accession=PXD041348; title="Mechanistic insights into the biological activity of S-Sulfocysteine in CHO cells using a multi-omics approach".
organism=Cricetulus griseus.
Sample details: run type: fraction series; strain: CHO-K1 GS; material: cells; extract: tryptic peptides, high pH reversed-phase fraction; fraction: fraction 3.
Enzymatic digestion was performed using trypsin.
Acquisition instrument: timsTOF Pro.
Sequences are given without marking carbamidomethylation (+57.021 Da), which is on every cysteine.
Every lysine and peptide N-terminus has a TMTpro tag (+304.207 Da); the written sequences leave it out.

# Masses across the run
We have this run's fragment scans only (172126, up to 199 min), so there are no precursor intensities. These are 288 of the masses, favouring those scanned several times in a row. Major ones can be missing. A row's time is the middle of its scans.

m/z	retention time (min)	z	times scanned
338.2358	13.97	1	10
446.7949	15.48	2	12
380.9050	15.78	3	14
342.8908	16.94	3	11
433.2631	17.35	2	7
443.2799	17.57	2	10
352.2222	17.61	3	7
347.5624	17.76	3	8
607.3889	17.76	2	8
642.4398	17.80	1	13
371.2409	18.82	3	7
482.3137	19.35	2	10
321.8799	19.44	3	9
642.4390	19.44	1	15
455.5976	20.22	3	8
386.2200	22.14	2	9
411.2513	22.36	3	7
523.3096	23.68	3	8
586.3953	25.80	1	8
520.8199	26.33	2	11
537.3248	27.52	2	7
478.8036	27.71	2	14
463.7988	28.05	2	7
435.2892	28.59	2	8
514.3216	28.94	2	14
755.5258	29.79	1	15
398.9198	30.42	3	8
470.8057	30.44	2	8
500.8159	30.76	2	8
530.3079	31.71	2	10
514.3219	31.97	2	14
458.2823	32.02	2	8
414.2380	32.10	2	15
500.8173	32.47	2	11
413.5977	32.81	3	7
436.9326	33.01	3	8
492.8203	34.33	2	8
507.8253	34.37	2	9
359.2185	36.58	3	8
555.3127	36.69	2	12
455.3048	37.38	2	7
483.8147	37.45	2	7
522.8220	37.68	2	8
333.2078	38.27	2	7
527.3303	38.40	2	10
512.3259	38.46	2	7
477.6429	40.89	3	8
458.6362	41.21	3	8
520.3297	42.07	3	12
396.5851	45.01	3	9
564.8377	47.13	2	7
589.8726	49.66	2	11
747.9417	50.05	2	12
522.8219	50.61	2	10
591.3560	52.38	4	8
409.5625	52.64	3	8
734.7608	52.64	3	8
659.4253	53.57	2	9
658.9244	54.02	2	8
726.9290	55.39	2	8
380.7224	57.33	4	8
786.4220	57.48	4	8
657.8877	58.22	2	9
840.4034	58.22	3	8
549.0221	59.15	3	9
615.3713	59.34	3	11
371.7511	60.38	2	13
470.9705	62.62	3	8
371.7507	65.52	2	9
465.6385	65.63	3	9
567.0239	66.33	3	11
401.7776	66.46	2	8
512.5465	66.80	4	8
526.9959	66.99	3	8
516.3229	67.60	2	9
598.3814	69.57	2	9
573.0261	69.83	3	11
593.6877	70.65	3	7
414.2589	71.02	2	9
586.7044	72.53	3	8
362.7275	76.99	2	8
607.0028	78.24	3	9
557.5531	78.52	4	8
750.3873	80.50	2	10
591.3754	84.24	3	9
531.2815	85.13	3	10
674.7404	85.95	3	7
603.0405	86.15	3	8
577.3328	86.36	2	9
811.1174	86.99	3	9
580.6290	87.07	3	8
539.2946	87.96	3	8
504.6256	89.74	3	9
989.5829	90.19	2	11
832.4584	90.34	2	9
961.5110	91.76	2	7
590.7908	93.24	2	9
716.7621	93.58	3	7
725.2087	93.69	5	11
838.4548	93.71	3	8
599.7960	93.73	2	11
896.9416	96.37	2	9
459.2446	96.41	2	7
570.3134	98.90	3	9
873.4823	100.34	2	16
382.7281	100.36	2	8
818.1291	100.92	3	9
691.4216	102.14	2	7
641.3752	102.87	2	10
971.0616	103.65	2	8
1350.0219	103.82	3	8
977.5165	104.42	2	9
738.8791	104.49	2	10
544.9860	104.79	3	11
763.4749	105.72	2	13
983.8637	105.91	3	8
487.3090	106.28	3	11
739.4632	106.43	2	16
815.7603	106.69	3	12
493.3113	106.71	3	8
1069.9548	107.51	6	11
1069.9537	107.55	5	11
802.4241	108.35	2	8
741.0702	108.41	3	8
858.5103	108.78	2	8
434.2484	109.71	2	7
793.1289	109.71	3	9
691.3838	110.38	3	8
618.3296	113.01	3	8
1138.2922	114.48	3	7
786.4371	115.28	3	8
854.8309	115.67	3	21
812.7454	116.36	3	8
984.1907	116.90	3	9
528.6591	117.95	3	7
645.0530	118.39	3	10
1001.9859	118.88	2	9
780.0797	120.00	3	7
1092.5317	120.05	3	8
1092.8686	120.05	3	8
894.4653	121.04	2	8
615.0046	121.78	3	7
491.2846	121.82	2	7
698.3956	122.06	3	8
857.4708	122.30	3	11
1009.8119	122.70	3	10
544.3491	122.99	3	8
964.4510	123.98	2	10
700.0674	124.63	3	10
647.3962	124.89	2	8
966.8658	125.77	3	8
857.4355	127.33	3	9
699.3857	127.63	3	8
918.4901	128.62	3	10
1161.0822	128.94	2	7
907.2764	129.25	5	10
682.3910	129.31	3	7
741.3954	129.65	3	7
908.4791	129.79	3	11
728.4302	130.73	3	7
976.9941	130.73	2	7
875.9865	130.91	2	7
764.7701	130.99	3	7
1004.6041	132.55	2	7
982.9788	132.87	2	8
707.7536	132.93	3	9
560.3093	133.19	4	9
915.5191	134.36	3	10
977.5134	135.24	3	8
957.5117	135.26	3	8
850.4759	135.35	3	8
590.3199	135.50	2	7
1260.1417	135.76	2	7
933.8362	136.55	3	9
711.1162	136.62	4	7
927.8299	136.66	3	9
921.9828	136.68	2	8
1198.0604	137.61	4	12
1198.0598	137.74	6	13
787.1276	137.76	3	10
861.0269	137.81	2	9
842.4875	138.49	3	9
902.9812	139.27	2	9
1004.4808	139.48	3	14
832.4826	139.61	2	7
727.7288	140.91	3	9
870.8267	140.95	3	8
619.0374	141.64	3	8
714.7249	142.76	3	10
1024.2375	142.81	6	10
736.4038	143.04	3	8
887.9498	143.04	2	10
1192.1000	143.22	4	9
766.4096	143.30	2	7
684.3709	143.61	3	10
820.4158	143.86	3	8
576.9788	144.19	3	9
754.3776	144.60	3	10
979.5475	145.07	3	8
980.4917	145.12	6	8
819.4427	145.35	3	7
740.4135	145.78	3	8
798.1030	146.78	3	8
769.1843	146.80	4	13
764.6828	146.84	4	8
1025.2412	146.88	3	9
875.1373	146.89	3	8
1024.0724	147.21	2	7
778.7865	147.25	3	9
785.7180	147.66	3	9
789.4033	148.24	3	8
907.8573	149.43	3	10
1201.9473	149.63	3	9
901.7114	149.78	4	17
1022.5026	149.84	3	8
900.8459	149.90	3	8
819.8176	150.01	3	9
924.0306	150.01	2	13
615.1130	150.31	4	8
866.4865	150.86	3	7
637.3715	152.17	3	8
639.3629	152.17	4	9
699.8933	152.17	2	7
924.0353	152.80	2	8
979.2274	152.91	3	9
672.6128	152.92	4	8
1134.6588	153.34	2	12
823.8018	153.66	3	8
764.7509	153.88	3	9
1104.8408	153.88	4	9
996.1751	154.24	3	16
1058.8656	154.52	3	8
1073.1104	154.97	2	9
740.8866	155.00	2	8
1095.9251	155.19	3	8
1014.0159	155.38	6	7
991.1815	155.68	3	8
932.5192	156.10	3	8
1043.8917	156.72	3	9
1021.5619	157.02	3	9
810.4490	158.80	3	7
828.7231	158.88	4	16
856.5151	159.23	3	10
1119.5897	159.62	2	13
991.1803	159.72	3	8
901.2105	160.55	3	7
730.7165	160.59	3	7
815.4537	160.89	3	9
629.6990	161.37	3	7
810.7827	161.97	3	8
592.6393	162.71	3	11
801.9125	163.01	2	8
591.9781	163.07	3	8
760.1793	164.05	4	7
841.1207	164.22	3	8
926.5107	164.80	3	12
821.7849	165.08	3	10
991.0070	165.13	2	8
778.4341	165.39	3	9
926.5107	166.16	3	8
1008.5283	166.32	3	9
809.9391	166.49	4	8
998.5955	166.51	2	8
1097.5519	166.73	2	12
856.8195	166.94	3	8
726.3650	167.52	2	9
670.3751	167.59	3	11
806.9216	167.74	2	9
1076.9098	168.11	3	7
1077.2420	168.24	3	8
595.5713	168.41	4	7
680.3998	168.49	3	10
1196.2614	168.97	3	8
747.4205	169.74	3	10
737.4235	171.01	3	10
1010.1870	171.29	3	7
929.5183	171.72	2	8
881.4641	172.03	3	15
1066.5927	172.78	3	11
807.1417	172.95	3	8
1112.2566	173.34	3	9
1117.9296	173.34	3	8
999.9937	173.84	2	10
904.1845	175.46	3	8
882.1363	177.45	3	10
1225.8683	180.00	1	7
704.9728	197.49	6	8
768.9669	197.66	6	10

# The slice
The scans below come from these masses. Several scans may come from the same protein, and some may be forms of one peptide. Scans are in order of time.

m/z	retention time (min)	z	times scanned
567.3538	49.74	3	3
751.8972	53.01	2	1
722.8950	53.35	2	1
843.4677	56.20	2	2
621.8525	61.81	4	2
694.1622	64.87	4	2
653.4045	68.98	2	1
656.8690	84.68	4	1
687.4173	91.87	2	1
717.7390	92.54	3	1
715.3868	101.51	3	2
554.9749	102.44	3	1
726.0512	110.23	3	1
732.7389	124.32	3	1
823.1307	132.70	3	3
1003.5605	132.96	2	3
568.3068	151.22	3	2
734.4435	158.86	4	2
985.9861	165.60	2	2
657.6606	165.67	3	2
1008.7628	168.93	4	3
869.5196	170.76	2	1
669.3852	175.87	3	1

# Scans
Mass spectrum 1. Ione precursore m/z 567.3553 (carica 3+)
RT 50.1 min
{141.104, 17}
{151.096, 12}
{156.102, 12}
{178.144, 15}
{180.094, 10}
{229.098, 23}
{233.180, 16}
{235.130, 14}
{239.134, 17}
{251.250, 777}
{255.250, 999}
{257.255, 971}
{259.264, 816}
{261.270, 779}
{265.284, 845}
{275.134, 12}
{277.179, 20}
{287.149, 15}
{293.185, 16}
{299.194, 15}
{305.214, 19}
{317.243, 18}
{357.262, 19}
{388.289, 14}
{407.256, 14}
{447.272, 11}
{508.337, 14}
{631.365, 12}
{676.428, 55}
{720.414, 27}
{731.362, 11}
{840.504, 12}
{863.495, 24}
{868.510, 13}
Plausible peptides:
1) AKSEPAGK: good, 90%
Source protein: Scaffold attachment factor B1 isoform X2 (Safb, A0A9J7FZ43)
Peak annotations: 305.214 [cleaved tag]; 508.337 [y(2)]; 676.428 [y(4)]

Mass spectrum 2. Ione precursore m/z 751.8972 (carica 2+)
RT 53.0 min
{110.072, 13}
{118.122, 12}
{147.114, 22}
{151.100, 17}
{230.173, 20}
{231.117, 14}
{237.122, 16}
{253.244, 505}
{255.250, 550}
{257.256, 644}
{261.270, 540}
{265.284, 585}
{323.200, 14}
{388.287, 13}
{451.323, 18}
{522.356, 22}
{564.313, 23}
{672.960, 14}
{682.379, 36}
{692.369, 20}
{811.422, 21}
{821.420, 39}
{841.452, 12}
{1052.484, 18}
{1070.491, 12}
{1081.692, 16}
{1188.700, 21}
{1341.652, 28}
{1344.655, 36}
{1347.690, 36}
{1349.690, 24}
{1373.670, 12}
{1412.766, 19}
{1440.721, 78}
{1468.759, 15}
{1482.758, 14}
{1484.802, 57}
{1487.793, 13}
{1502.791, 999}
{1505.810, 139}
Plausible peptides:
1) QMQECAK: good, 90%
Source protein: Exosome RNA helicase MTR4 (Mtrex, A0A061ICN7)
Peak annotations: 451.323 [y(1)]; 522.356 [y(2)]; 564.313 [b(2)]; 682.379 [y(3)]; 692.369 [b(3)]; 811.422 [y(4)]; 821.420 [b(4)]; 1052.484 [b(6)]; 1502.791 [precursor]

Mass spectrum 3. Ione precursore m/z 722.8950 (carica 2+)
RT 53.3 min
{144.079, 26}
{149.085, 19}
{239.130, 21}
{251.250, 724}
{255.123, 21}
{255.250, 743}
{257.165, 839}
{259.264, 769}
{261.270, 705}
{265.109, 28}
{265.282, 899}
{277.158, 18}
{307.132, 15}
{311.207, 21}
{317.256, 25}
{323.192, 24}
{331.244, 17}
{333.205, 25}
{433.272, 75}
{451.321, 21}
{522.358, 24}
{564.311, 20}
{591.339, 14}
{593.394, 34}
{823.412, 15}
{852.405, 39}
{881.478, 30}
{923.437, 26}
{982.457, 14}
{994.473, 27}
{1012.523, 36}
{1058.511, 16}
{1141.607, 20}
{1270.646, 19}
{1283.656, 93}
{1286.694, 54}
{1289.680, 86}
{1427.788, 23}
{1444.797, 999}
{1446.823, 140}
Plausible peptides:
1) QMCQAAK: good, 90%
Source protein: Exosome RNA helicase MTR4 (Mtrex, A0A061ICN7)
Peak annotations: 433.272 [b(1)]; 451.321 [y(1)]; 522.358 [y(2)]; 564.311 [b(2)]; 593.394 [y(3)]; 852.405 [b(4)]; 881.478 [y(5)]; 923.437 [b(5)]; 994.473 [b(6)]; 1012.523 [y(6)]

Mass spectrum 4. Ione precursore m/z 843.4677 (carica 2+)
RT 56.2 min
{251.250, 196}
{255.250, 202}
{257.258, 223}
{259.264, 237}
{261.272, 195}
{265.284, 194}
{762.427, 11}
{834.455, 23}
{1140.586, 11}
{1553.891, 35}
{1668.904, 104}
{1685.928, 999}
Plausible peptides:
1) LQSESASGGKN: good, 90%
Source protein: Exosome RNA helicase MTR4 (Mtrex, A0A061ICN7)
Peak annotations: 762.427 [b(4)]; 834.455 [precursor-18^2]; 1140.586 [y(9)]; 1553.891 [b(10)]; 1685.928 [precursor]

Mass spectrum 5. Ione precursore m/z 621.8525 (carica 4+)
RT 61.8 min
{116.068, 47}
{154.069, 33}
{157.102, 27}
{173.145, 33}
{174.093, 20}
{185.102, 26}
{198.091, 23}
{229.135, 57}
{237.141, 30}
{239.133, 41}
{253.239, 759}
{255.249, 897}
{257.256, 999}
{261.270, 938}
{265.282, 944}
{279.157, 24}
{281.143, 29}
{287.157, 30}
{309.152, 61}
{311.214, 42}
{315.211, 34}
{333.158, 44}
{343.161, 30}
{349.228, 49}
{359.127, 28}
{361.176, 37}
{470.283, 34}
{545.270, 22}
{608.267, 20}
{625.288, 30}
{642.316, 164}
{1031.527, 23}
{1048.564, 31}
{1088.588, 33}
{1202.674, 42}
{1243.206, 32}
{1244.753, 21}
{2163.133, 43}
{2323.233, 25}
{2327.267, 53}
Plausible peptides:
1) SKDLDDQKPGPSER: good, 90%
Source protein: Scaffold attachment factor B1 isoform X2 (Safb, A0A9J7FZ43)
Peak annotations: 470.283 [b(3)^2]; 545.270 [y(5)]; 625.288 [y(6)-17]; 642.316 [y(6)]; 1202.674 [y(8)]

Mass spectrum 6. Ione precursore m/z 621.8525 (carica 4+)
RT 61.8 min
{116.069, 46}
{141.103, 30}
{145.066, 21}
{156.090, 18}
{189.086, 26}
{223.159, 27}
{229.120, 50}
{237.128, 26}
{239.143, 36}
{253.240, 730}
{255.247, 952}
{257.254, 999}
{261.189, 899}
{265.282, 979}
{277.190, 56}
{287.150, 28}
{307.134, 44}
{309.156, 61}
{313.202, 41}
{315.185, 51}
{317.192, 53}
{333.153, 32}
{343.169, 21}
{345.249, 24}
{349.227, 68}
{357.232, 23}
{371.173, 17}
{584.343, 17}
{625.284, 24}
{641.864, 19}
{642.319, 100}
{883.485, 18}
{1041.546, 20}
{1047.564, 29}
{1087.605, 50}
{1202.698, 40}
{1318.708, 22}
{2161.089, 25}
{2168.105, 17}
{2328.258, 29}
Plausible peptides:
1) SKDLDDQKPGPSER: tentative, 60%
Source protein: Scaffold attachment factor B1 isoform X2 (Safb, A0A9J7FZ43), if the peptide is right
Peak annotations: 584.343 [b(5)^2]; 625.284 [y(6)-17]; 641.864 [b(6)^2]; 642.319 [y(6)]; 1202.698 [y(8)]

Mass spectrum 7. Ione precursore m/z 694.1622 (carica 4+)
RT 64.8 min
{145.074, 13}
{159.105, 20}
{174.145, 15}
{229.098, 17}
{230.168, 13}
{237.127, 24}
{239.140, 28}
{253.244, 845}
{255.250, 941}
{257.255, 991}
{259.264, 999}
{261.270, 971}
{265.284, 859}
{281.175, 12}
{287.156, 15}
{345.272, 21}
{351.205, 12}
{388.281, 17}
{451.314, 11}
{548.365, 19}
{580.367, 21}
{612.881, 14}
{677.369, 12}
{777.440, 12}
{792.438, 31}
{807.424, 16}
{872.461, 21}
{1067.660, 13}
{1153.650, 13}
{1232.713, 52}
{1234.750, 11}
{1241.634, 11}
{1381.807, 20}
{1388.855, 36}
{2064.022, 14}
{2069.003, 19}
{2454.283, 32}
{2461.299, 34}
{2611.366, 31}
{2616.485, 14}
Plausible peptides:
1) NSATEAAKPAKPDEK: good, 90%
Source protein: Exosome RNA helicase MTR4 (Mtrex, A0A061ICN7)
Peak annotations: 580.367 [y(2)]; 612.881 [y(5)^2]; 807.424 [b(5)]; 1153.650 [b(14)-17^2]; 1381.807 [b(8)]

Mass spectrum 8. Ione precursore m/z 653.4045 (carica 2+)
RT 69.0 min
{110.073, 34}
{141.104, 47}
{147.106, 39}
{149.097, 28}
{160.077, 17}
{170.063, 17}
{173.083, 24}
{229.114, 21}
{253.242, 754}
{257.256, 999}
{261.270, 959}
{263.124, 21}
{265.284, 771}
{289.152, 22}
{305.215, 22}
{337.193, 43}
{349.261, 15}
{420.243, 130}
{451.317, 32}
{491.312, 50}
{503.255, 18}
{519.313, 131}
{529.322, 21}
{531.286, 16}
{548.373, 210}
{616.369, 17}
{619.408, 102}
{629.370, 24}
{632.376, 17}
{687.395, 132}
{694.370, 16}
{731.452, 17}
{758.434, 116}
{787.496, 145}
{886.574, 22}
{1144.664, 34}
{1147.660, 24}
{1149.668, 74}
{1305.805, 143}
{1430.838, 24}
Plausible peptides:
1) DVPAAPK: firm, 99%
Source protein: Scaffold attachment factor B1 isoform X2 (Safb, A0A9J7FZ43)
Peak annotations: 305.215 [cleaved tag]; 420.243 [b(1)]; 451.317 [y(1)]; 491.312 [a(2)]; 519.313 [b(2)]; 548.373 [y(2)]; 616.369 [b(3)]; 619.408 [y(3)]; 687.395 [b(4)]; 758.434 [b(5)]; 787.496 [y(5)]; 886.574 [y(6)]; 1305.805 [precursor]

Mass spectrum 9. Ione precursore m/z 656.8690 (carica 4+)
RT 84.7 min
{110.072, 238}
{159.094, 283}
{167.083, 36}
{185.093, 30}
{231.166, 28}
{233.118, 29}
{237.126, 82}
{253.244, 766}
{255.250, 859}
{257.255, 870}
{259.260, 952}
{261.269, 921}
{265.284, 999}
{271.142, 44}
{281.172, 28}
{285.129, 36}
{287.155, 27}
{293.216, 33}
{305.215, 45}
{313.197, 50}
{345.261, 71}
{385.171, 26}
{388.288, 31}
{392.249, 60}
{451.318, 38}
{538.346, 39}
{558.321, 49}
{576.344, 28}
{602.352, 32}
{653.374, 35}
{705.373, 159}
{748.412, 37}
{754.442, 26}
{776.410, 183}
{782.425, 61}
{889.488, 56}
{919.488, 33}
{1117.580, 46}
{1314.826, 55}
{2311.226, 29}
Plausible peptides:
1) SPSEALWKPTHEDSK: firm, 99%
Source protein: General transcription factor 3C polypeptide 4 (Gtf3c4, G3IFQ2)
Peak annotations: 110.072 [imm(H)]; 159.094 [imm(W)]; 305.215 [cleaved tag]; 392.249 [b(1)]; 451.318 [y(1)]; 538.346 [y(2)]; 558.321 [b(3)-18]; 653.374 [y(3)]; 705.373 [b(4)]; 748.412 [a(5)]; 754.442 [b(8)^2]; 776.410 [b(5)]; 782.425 [y(4)]; 889.488 [b(6)]; 919.488 [y(5)]; 1117.580 [y(7)]

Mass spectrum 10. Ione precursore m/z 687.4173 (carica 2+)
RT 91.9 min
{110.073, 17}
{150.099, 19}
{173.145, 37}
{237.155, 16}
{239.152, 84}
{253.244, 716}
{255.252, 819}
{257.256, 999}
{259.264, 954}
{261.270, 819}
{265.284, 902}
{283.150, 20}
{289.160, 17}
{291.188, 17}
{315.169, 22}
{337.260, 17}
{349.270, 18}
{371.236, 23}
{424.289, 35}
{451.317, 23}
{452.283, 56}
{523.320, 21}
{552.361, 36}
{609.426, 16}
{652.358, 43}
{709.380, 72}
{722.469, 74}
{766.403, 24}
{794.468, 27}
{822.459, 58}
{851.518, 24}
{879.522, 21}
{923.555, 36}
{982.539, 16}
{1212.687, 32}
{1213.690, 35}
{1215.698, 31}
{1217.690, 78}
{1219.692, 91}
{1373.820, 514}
Plausible peptides:
1) FAEGITK: good, 90%
Source protein: Exosome RNA helicase MTR4 (Mtrex, A0A061ICN7)
Peak annotations: 424.289 [a(1)]; 451.317 [y(1)]; 452.283 [b(1)]; 523.320 [b(2)]; 552.361 [y(2)]; 652.358 [b(3)]; 709.380 [b(4)]; 722.469 [y(4)]; 794.468 [a(5)]; 822.459 [b(5)]; 851.518 [y(5)]; 1373.820 [precursor]

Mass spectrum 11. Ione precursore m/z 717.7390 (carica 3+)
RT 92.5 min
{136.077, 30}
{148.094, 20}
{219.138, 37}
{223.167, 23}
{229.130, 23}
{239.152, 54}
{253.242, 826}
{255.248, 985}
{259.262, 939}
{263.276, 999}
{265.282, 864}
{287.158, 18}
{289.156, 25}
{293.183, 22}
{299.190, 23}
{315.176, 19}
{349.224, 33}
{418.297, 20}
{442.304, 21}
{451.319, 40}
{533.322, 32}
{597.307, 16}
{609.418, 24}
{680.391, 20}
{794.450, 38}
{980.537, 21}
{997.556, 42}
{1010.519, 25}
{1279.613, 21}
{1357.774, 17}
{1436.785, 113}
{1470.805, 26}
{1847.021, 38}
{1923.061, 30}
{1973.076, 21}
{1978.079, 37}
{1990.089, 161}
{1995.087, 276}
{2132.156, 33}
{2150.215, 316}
Plausible peptides:
1) LDFNTDEEKK: good, 90%
Source protein: Exosome RNA helicase MTR4 (Mtrex, A0A061ICN7)
Peak annotations: 418.297 [b(1)]; 451.319 [y(1)]; 533.322 [b(2)]; 680.391 [b(3)]; 1010.519 [b(6)]; 1357.774 [y(6)]

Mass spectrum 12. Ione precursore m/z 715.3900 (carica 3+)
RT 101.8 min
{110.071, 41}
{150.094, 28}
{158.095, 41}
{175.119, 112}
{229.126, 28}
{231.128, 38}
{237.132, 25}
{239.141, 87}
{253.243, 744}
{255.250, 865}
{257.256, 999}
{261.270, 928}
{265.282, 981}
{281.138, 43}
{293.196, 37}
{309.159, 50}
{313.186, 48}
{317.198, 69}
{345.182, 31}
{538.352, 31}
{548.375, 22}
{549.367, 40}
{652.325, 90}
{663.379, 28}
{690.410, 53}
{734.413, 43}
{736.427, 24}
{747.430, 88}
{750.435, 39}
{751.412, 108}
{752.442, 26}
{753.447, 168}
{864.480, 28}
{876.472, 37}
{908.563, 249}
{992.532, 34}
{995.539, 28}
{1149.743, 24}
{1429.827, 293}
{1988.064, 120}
Plausible peptides:
1) TMDVIAEGDPGFKR: fair, 65%
Source protein: Protein FAM114A2 isoform X1 (Fam114a2, A0A9J7GD45), if the peptide is right
Peak annotations: 158.095 [y(1)-17]; 175.119 [y(1)]; 652.325 [b(3)]; 864.480 [b(5)]; 908.563 [y(5)]

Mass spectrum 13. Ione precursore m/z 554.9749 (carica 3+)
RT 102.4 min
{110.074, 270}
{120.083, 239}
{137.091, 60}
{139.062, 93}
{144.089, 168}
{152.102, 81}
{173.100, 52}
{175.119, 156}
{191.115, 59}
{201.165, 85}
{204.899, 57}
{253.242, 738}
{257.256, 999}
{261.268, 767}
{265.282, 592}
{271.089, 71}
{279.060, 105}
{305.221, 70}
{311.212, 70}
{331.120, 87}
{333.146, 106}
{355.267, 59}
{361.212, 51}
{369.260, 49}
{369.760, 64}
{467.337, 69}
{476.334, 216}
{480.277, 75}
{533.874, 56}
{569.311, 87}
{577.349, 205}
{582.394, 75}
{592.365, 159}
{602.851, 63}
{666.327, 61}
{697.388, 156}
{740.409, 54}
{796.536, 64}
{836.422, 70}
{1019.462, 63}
Plausible peptides:
1) SSIEDIHAFAIR: good, 90%
Source protein: Protein FAM114A2 isoform X1 (Fam114a2, A0A9J7GD45)
Peak annotations: 110.074 [imm(H)]; 120.083 [imm(F)]; 175.119 [y(1)]; 577.349 [y(5)]; 592.365 [b(3)]; 697.388 [y(6)-17]; 836.422 [b(5)]

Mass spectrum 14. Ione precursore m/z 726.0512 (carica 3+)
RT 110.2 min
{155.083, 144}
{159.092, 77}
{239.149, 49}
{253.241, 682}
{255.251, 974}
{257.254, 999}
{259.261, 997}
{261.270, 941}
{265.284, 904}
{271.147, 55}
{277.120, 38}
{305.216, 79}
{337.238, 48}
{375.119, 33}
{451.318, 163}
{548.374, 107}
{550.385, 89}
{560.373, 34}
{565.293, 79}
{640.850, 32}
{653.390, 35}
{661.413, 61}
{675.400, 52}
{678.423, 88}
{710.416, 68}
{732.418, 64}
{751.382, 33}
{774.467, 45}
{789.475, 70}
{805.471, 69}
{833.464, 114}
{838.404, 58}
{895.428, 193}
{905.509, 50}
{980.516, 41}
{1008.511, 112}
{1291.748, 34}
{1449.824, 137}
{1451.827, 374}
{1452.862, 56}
Plausible peptides:
1) MEWSGICTTQQVK: good, 90%
Source protein: General transcription factor 3C polypeptide 4 (Gtf3c4, G3IFQ2)
Peak annotations: 159.092 [imm(W)]; 451.318 [y(1)]; 550.385 [y(2)]; 565.293 [b(2)]; 661.413 [y(3)-17]; 751.382 [b(3)]; 789.475 [y(4)-17]; 838.404 [b(4)]; 895.428 [b(5)]; 980.516 [a(6)]; 1008.511 [b(6)]

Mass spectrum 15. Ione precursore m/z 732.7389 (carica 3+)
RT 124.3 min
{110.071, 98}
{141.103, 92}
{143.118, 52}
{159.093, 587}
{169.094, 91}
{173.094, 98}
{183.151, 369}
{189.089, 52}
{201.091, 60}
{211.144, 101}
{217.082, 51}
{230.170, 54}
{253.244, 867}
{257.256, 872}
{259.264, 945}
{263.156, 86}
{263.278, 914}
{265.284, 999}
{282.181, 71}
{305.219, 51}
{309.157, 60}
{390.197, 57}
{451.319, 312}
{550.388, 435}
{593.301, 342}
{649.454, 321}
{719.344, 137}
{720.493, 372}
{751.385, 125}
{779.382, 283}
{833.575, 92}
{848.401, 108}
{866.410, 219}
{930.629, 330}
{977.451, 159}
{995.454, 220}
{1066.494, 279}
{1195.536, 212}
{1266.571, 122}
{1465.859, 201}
Plausible peptides:
1) CQWSEAEAPLAVVK: firm, 99%
Source protein: Scaffold attachment factor B1 isoform X2 (Safb, A0A9J7FZ43)
Peak annotations: 159.093 [imm(W)]; 211.144 [int PL]; 217.082 [int SE]; 282.181 [int APL]; 451.319 [y(1)]; 550.388 [y(2)]; 593.301 [b(2)]; 649.454 [y(3)]; 720.493 [y(4)]; 751.385 [a(3)]; 779.382 [b(3)]; 833.575 [y(5)]; 848.401 [b(4)-18]; 866.410 [b(4)]; 930.629 [y(6)]; 977.451 [b(5)-18]; 995.454 [b(5)]; 1066.494 [b(6)]; 1195.536 [b(7)]; 1266.571 [b(8)]

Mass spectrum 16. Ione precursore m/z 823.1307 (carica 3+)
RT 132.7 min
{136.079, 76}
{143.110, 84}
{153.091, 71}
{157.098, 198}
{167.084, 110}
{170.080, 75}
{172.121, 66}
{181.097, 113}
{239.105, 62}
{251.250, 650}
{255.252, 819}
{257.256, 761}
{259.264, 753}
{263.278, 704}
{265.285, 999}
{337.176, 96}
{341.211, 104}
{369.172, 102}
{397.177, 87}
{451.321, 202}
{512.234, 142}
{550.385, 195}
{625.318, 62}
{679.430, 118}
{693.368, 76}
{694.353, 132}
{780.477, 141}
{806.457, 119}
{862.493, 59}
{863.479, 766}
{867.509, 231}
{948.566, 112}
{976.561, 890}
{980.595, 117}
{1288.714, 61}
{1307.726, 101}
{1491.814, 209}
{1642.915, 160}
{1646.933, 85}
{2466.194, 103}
Plausible peptides:
1) AETSLGIPSPTEISTEVK: firm, 99%
Source protein: Protein FAM114A2 isoform X1 (Fam114a2, A0A9J7GD45)
Peak annotations: 451.321 [y(1)]; 512.234 [int PSPTE]; 550.385 [y(2)]; 625.318 [int PSPTEI]; 679.430 [y(3)]; 693.368 [b(4)]; 780.477 [y(4)]; 806.457 [b(5)]; 863.479 [b(6)]; 867.509 [y(5)]; 948.566 [a(7)]; 976.561 [b(7)]; 980.595 [y(6)]; 1307.726 [y(9)]; 1491.814 [y(11)]

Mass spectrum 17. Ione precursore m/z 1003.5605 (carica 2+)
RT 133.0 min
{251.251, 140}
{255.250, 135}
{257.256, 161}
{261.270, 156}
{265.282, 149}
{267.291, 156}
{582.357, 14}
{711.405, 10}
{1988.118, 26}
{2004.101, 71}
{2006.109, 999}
Plausible peptides:
1) LGFATSSDVIEMK: tentative, 60%
Source protein: Exosome RNA helicase MTR4 (Mtrex, A0A061ICN7), if the peptide is right
Peak annotations: 582.357 [y(2)]; 711.405 [y(3)]; 2006.109 [precursor]

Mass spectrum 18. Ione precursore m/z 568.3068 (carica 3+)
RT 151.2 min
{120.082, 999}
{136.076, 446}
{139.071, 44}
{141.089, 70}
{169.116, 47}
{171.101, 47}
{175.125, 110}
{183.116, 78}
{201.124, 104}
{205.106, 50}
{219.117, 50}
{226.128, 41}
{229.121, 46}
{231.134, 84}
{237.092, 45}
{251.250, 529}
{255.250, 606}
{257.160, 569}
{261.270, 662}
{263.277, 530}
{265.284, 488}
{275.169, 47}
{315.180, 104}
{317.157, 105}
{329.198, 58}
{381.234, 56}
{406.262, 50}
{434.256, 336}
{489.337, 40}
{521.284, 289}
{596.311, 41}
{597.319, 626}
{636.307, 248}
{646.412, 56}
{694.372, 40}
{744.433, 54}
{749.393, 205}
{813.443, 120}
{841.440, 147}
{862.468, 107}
Plausible peptides:
1) EYPFILDAFQR: firm, 99%
Source protein: Exosome RNA helicase MTR4 (Mtrex, A0A061ICN7)
Peak annotations: 120.082 [imm(F)]; 136.076 [imm(Y)]; 406.262 [a(1)]; 434.256 [b(1)]; 521.284 [y(4)]; 597.319 [b(2)]; 636.307 [y(5)]; 694.372 [b(3)]; 749.393 [y(6)]; 813.443 [a(4)]; 841.440 [b(4)]; 862.468 [y(7)]

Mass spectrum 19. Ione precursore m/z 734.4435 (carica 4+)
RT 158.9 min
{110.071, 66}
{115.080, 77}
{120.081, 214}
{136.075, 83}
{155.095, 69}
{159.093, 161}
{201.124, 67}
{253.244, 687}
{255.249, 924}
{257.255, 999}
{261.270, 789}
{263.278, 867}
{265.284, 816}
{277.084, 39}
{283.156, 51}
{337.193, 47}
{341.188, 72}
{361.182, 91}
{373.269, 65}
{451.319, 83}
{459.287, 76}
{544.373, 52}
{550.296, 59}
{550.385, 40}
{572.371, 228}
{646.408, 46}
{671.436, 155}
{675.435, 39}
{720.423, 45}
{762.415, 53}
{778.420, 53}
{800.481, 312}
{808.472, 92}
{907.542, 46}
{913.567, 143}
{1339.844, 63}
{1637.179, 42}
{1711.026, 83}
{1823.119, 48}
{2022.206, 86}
Plausible peptides:
1) PGIVELPTLEELKVEEVK: firm, 99%
Source protein: NADH dehydrogenase [ubiquinone] 1 alpha subcomplex subunit 8 (Ndufa8, G3IBT8)
Peak annotations: 451.319 [y(1)]; 459.287 [b(2)]; 544.373 [a(3)]; 550.385 [y(2)]; 572.371 [b(3)]; 671.436 [b(4)]; 800.481 [b(5)]; 808.472 [y(4)]; 907.542 [y(5)]; 913.567 [b(6)]; 1339.844 [y(6)]; 1711.026 [y(9)]; 2022.206 [y(12)]

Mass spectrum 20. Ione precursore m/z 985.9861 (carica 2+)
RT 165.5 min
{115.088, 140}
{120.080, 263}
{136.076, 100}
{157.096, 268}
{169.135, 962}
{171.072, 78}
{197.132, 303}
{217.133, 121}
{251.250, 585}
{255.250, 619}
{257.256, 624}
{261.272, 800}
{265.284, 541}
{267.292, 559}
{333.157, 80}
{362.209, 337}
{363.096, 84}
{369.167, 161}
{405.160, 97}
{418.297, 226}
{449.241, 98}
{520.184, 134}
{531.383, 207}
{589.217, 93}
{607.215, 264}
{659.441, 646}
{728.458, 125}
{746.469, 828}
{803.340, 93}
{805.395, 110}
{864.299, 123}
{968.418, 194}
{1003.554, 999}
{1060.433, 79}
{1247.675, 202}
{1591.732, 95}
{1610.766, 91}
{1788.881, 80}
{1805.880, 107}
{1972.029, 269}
Plausible peptides:
1) LLQSPCPFCDSPVF: firm, 99%
Source protein: General transcription factor 3C polypeptide 4 (Gtf3c4, G3IFQ2)
Peak annotations: 120.080 [imm(F)]; 362.209 [y(3)]; 363.096 [int CDS]; 405.160 [int CPF]; 418.297 [b(1)]; 449.241 [y(4)]; 520.184 [int PFCD]; 531.383 [b(2)]; 607.215 [int PFCDS]; 659.441 [b(3)]; 728.458 [b(4)-18]; 746.469 [b(4)]; 968.418 [y(8)]; 1003.554 [b(6)]; 1247.675 [b(8)]; 1788.881 [b(13)-17]; 1805.880 [b(13)]

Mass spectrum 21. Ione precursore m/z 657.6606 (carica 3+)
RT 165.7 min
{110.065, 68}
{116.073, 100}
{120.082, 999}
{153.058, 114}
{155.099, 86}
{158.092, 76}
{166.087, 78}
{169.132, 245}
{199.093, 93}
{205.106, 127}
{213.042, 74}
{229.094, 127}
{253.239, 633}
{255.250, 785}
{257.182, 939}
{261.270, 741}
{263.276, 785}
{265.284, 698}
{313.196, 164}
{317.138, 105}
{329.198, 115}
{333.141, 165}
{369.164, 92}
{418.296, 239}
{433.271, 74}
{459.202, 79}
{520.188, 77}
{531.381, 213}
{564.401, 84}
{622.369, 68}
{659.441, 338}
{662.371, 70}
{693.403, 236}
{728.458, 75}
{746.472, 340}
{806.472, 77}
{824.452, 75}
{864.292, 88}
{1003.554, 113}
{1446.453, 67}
The same neutral mass as scan 20, in a different charge state and at about the same time. Shared peaks include that scan's b(1), b(2), b(3), b(4) and b(6).
Plausible peptides:
1) LLQSPCPFCDSPVF: good, 90%
Source protein: General transcription factor 3C polypeptide 4 (Gtf3c4, G3IFQ2)
Peak annotations: 120.082 [imm(F)]; 166.087 [y(1)]; 418.296 [b(1)]; 520.188 [int PFCD]; 531.381 [b(2)]; 659.441 [b(3)]; 728.458 [b(4)-18]; 746.472 [b(4)]; 1003.554 [b(6)]

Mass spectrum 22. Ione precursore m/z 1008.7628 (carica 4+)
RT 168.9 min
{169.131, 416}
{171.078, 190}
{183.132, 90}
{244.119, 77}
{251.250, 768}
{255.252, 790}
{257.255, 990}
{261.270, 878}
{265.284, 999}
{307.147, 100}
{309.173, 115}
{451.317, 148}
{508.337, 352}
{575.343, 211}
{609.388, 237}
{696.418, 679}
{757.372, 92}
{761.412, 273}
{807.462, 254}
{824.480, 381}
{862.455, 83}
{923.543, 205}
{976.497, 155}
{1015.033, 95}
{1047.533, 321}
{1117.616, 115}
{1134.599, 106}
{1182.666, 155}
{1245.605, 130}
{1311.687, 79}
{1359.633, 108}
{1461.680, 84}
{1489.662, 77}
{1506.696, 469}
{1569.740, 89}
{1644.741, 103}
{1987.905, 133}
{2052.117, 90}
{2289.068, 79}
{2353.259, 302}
Plausible peptides:
1) QAAGETNASEN(-nh3)ESSPVAGPFGM(ox)LSTISTAVQSTGK: speculative, 25%
Source protein: Protein FAM114A2 isoform X1 (Fam114a2, A0A9J7GD45), if the peptide is right
Peak annotations: 451.317 [y(1)]; 508.337 [y(2)]; 575.343 [b(3)]; 609.388 [y(3)]; 696.418 [y(4)]; 761.412 [b(5)]; 824.480 [y(5)]; 862.455 [b(6)]; 923.543 [y(6)]; 976.497 [b(7)]; 1047.533 [b(8)]; 1182.666 [y(9)]; 1245.605 [b(10)-18]; 1461.680 [a(12)]; 1489.662 [b(12)]; 1987.905 [b(18)]; 2289.068 [b(21)]

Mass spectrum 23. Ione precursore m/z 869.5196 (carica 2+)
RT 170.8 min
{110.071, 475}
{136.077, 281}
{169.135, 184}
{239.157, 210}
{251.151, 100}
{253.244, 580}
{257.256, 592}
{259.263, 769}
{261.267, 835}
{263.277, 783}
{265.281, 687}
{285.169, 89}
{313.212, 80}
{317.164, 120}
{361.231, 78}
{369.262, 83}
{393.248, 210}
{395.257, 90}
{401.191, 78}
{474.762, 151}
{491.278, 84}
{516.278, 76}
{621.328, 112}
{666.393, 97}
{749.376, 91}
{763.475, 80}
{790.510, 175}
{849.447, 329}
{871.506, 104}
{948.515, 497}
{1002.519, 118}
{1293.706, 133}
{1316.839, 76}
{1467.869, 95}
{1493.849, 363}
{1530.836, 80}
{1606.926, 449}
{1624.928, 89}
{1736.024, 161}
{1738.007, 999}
Plausible peptides:
1) GEMQVVPVLVHLL: speculative, 30%
Source protein: Exosome RNA helicase MTR4 (Mtrex, A0A061ICN7), if the peptide is right
Peak annotations: 110.071 [imm(H)]; 491.278 [b(2)]; 849.447 [b(5)]; 948.515 [b(6)]; 1493.849 [b(11)]; 1606.926 [b(12)]

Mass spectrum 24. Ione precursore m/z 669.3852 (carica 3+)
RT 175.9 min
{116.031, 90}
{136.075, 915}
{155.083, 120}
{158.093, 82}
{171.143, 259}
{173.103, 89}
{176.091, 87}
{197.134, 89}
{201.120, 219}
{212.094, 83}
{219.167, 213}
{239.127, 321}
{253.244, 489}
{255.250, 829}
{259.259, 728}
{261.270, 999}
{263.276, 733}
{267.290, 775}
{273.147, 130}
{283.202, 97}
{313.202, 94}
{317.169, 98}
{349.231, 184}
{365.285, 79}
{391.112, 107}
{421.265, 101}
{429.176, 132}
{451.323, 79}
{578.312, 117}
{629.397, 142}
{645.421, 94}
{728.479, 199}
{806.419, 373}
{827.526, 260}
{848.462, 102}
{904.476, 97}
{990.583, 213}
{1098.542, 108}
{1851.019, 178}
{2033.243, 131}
Plausible peptides:
1) SGELDPLYVVEVLLR: good, 85%
Source protein: Exosome RNA helicase MTR4 (Mtrex, A0A061ICN7)
Peak annotations: 136.075 [imm(Y)]; 158.093 [y(1)-17]; 421.265 [a(2)]; 578.312 [b(3)]; 629.397 [y(5)]; 728.479 [y(6)]; 806.419 [b(5)]; 827.526 [y(7)]; 990.583 [y(8)]

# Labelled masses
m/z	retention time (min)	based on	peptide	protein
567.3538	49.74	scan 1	AKSEPAGK	Safb
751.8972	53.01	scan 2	QMQECAK	Mtrex
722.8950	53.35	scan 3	QMCQAAK	Mtrex
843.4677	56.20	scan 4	LQSESASGGKN	Mtrex
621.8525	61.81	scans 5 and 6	SKDLDDQKPGPSER	Safb
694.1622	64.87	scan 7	NSATEAAKPAKPDEK	Mtrex
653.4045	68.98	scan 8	DVPAAPK	Safb
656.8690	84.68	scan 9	SPSEALWKPTHEDSK	Gtf3c4
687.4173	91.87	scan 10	FAEGITK	Mtrex
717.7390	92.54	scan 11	LDFNTDEEKK	Mtrex
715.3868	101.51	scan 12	TMDVIAEGDPGFKR (uncertain)	Fam114a2, if the peptide is right
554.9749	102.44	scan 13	SSIEDIHAFAIR	Fam114a2
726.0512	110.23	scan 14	MEWSGICTTQQVK	Gtf3c4
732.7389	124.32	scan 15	CQWSEAEAPLAVVK	Safb
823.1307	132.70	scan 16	AETSLGIPSPTEISTEVK	Fam114a2
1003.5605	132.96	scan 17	LGFATSSDVIEMK (uncertain)	Mtrex, if the peptide is right
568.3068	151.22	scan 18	EYPFILDAFQR	Mtrex
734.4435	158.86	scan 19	PGIVELPTLEELKVEEVK	Ndufa8
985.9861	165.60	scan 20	LLQSPCPFCDSPVF	Gtf3c4
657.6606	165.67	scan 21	LLQSPCPFCDSPVF	Gtf3c4
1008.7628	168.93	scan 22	QAAGETNASEN(-nh3)ESSPVAGPFGM(ox)LSTISTAVQSTGK (only a guess)	Fam114a2, if the peptide is right
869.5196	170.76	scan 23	GEMQVVPVLVHLL (only a guess)	Mtrex, if the peptide is right
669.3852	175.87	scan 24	SGELDPLYVVEVLLR	Mtrex

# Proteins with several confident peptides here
- Scans 1, 5, 8 and 15: 4 peptides of Scaffold attachment factor B1 isoform X2 (Safb, A0A9J7FZ43). These scans cover residues 300-313, 385-391, 503-510 and 557-570 of its 938 residues. Scan 6 may belong here too.
- Scans 2, 3, 4, 7, 10, 11, 18 and 24: 8 peptides of Exosome RNA helicase MTR4 (Mtrex, A0A061ICN7). These scans cover residues 51-61, 134-144, 408-417, 686-700, 708-722, 933-939, 1005-1011 and 1022-1028 of its 1041 residues. Scans 17 and 23 may belong here too.
- Scans 9, 14, 20 and 21: 3 peptides of General transcription factor 3C polypeptide 4 (Gtf3c4, G3IFQ2). These scans cover residues 247-259, 587-601 and 804-817 of its 817 residues.
- Scans 13 and 16: 2 peptides of Protein FAM114A2 isoform X1 (Fam114a2, A0A9J7GD45). These scans cover residues 112-129 and 365-376 of its 501 residues. Scans 12 and 22 may belong here too.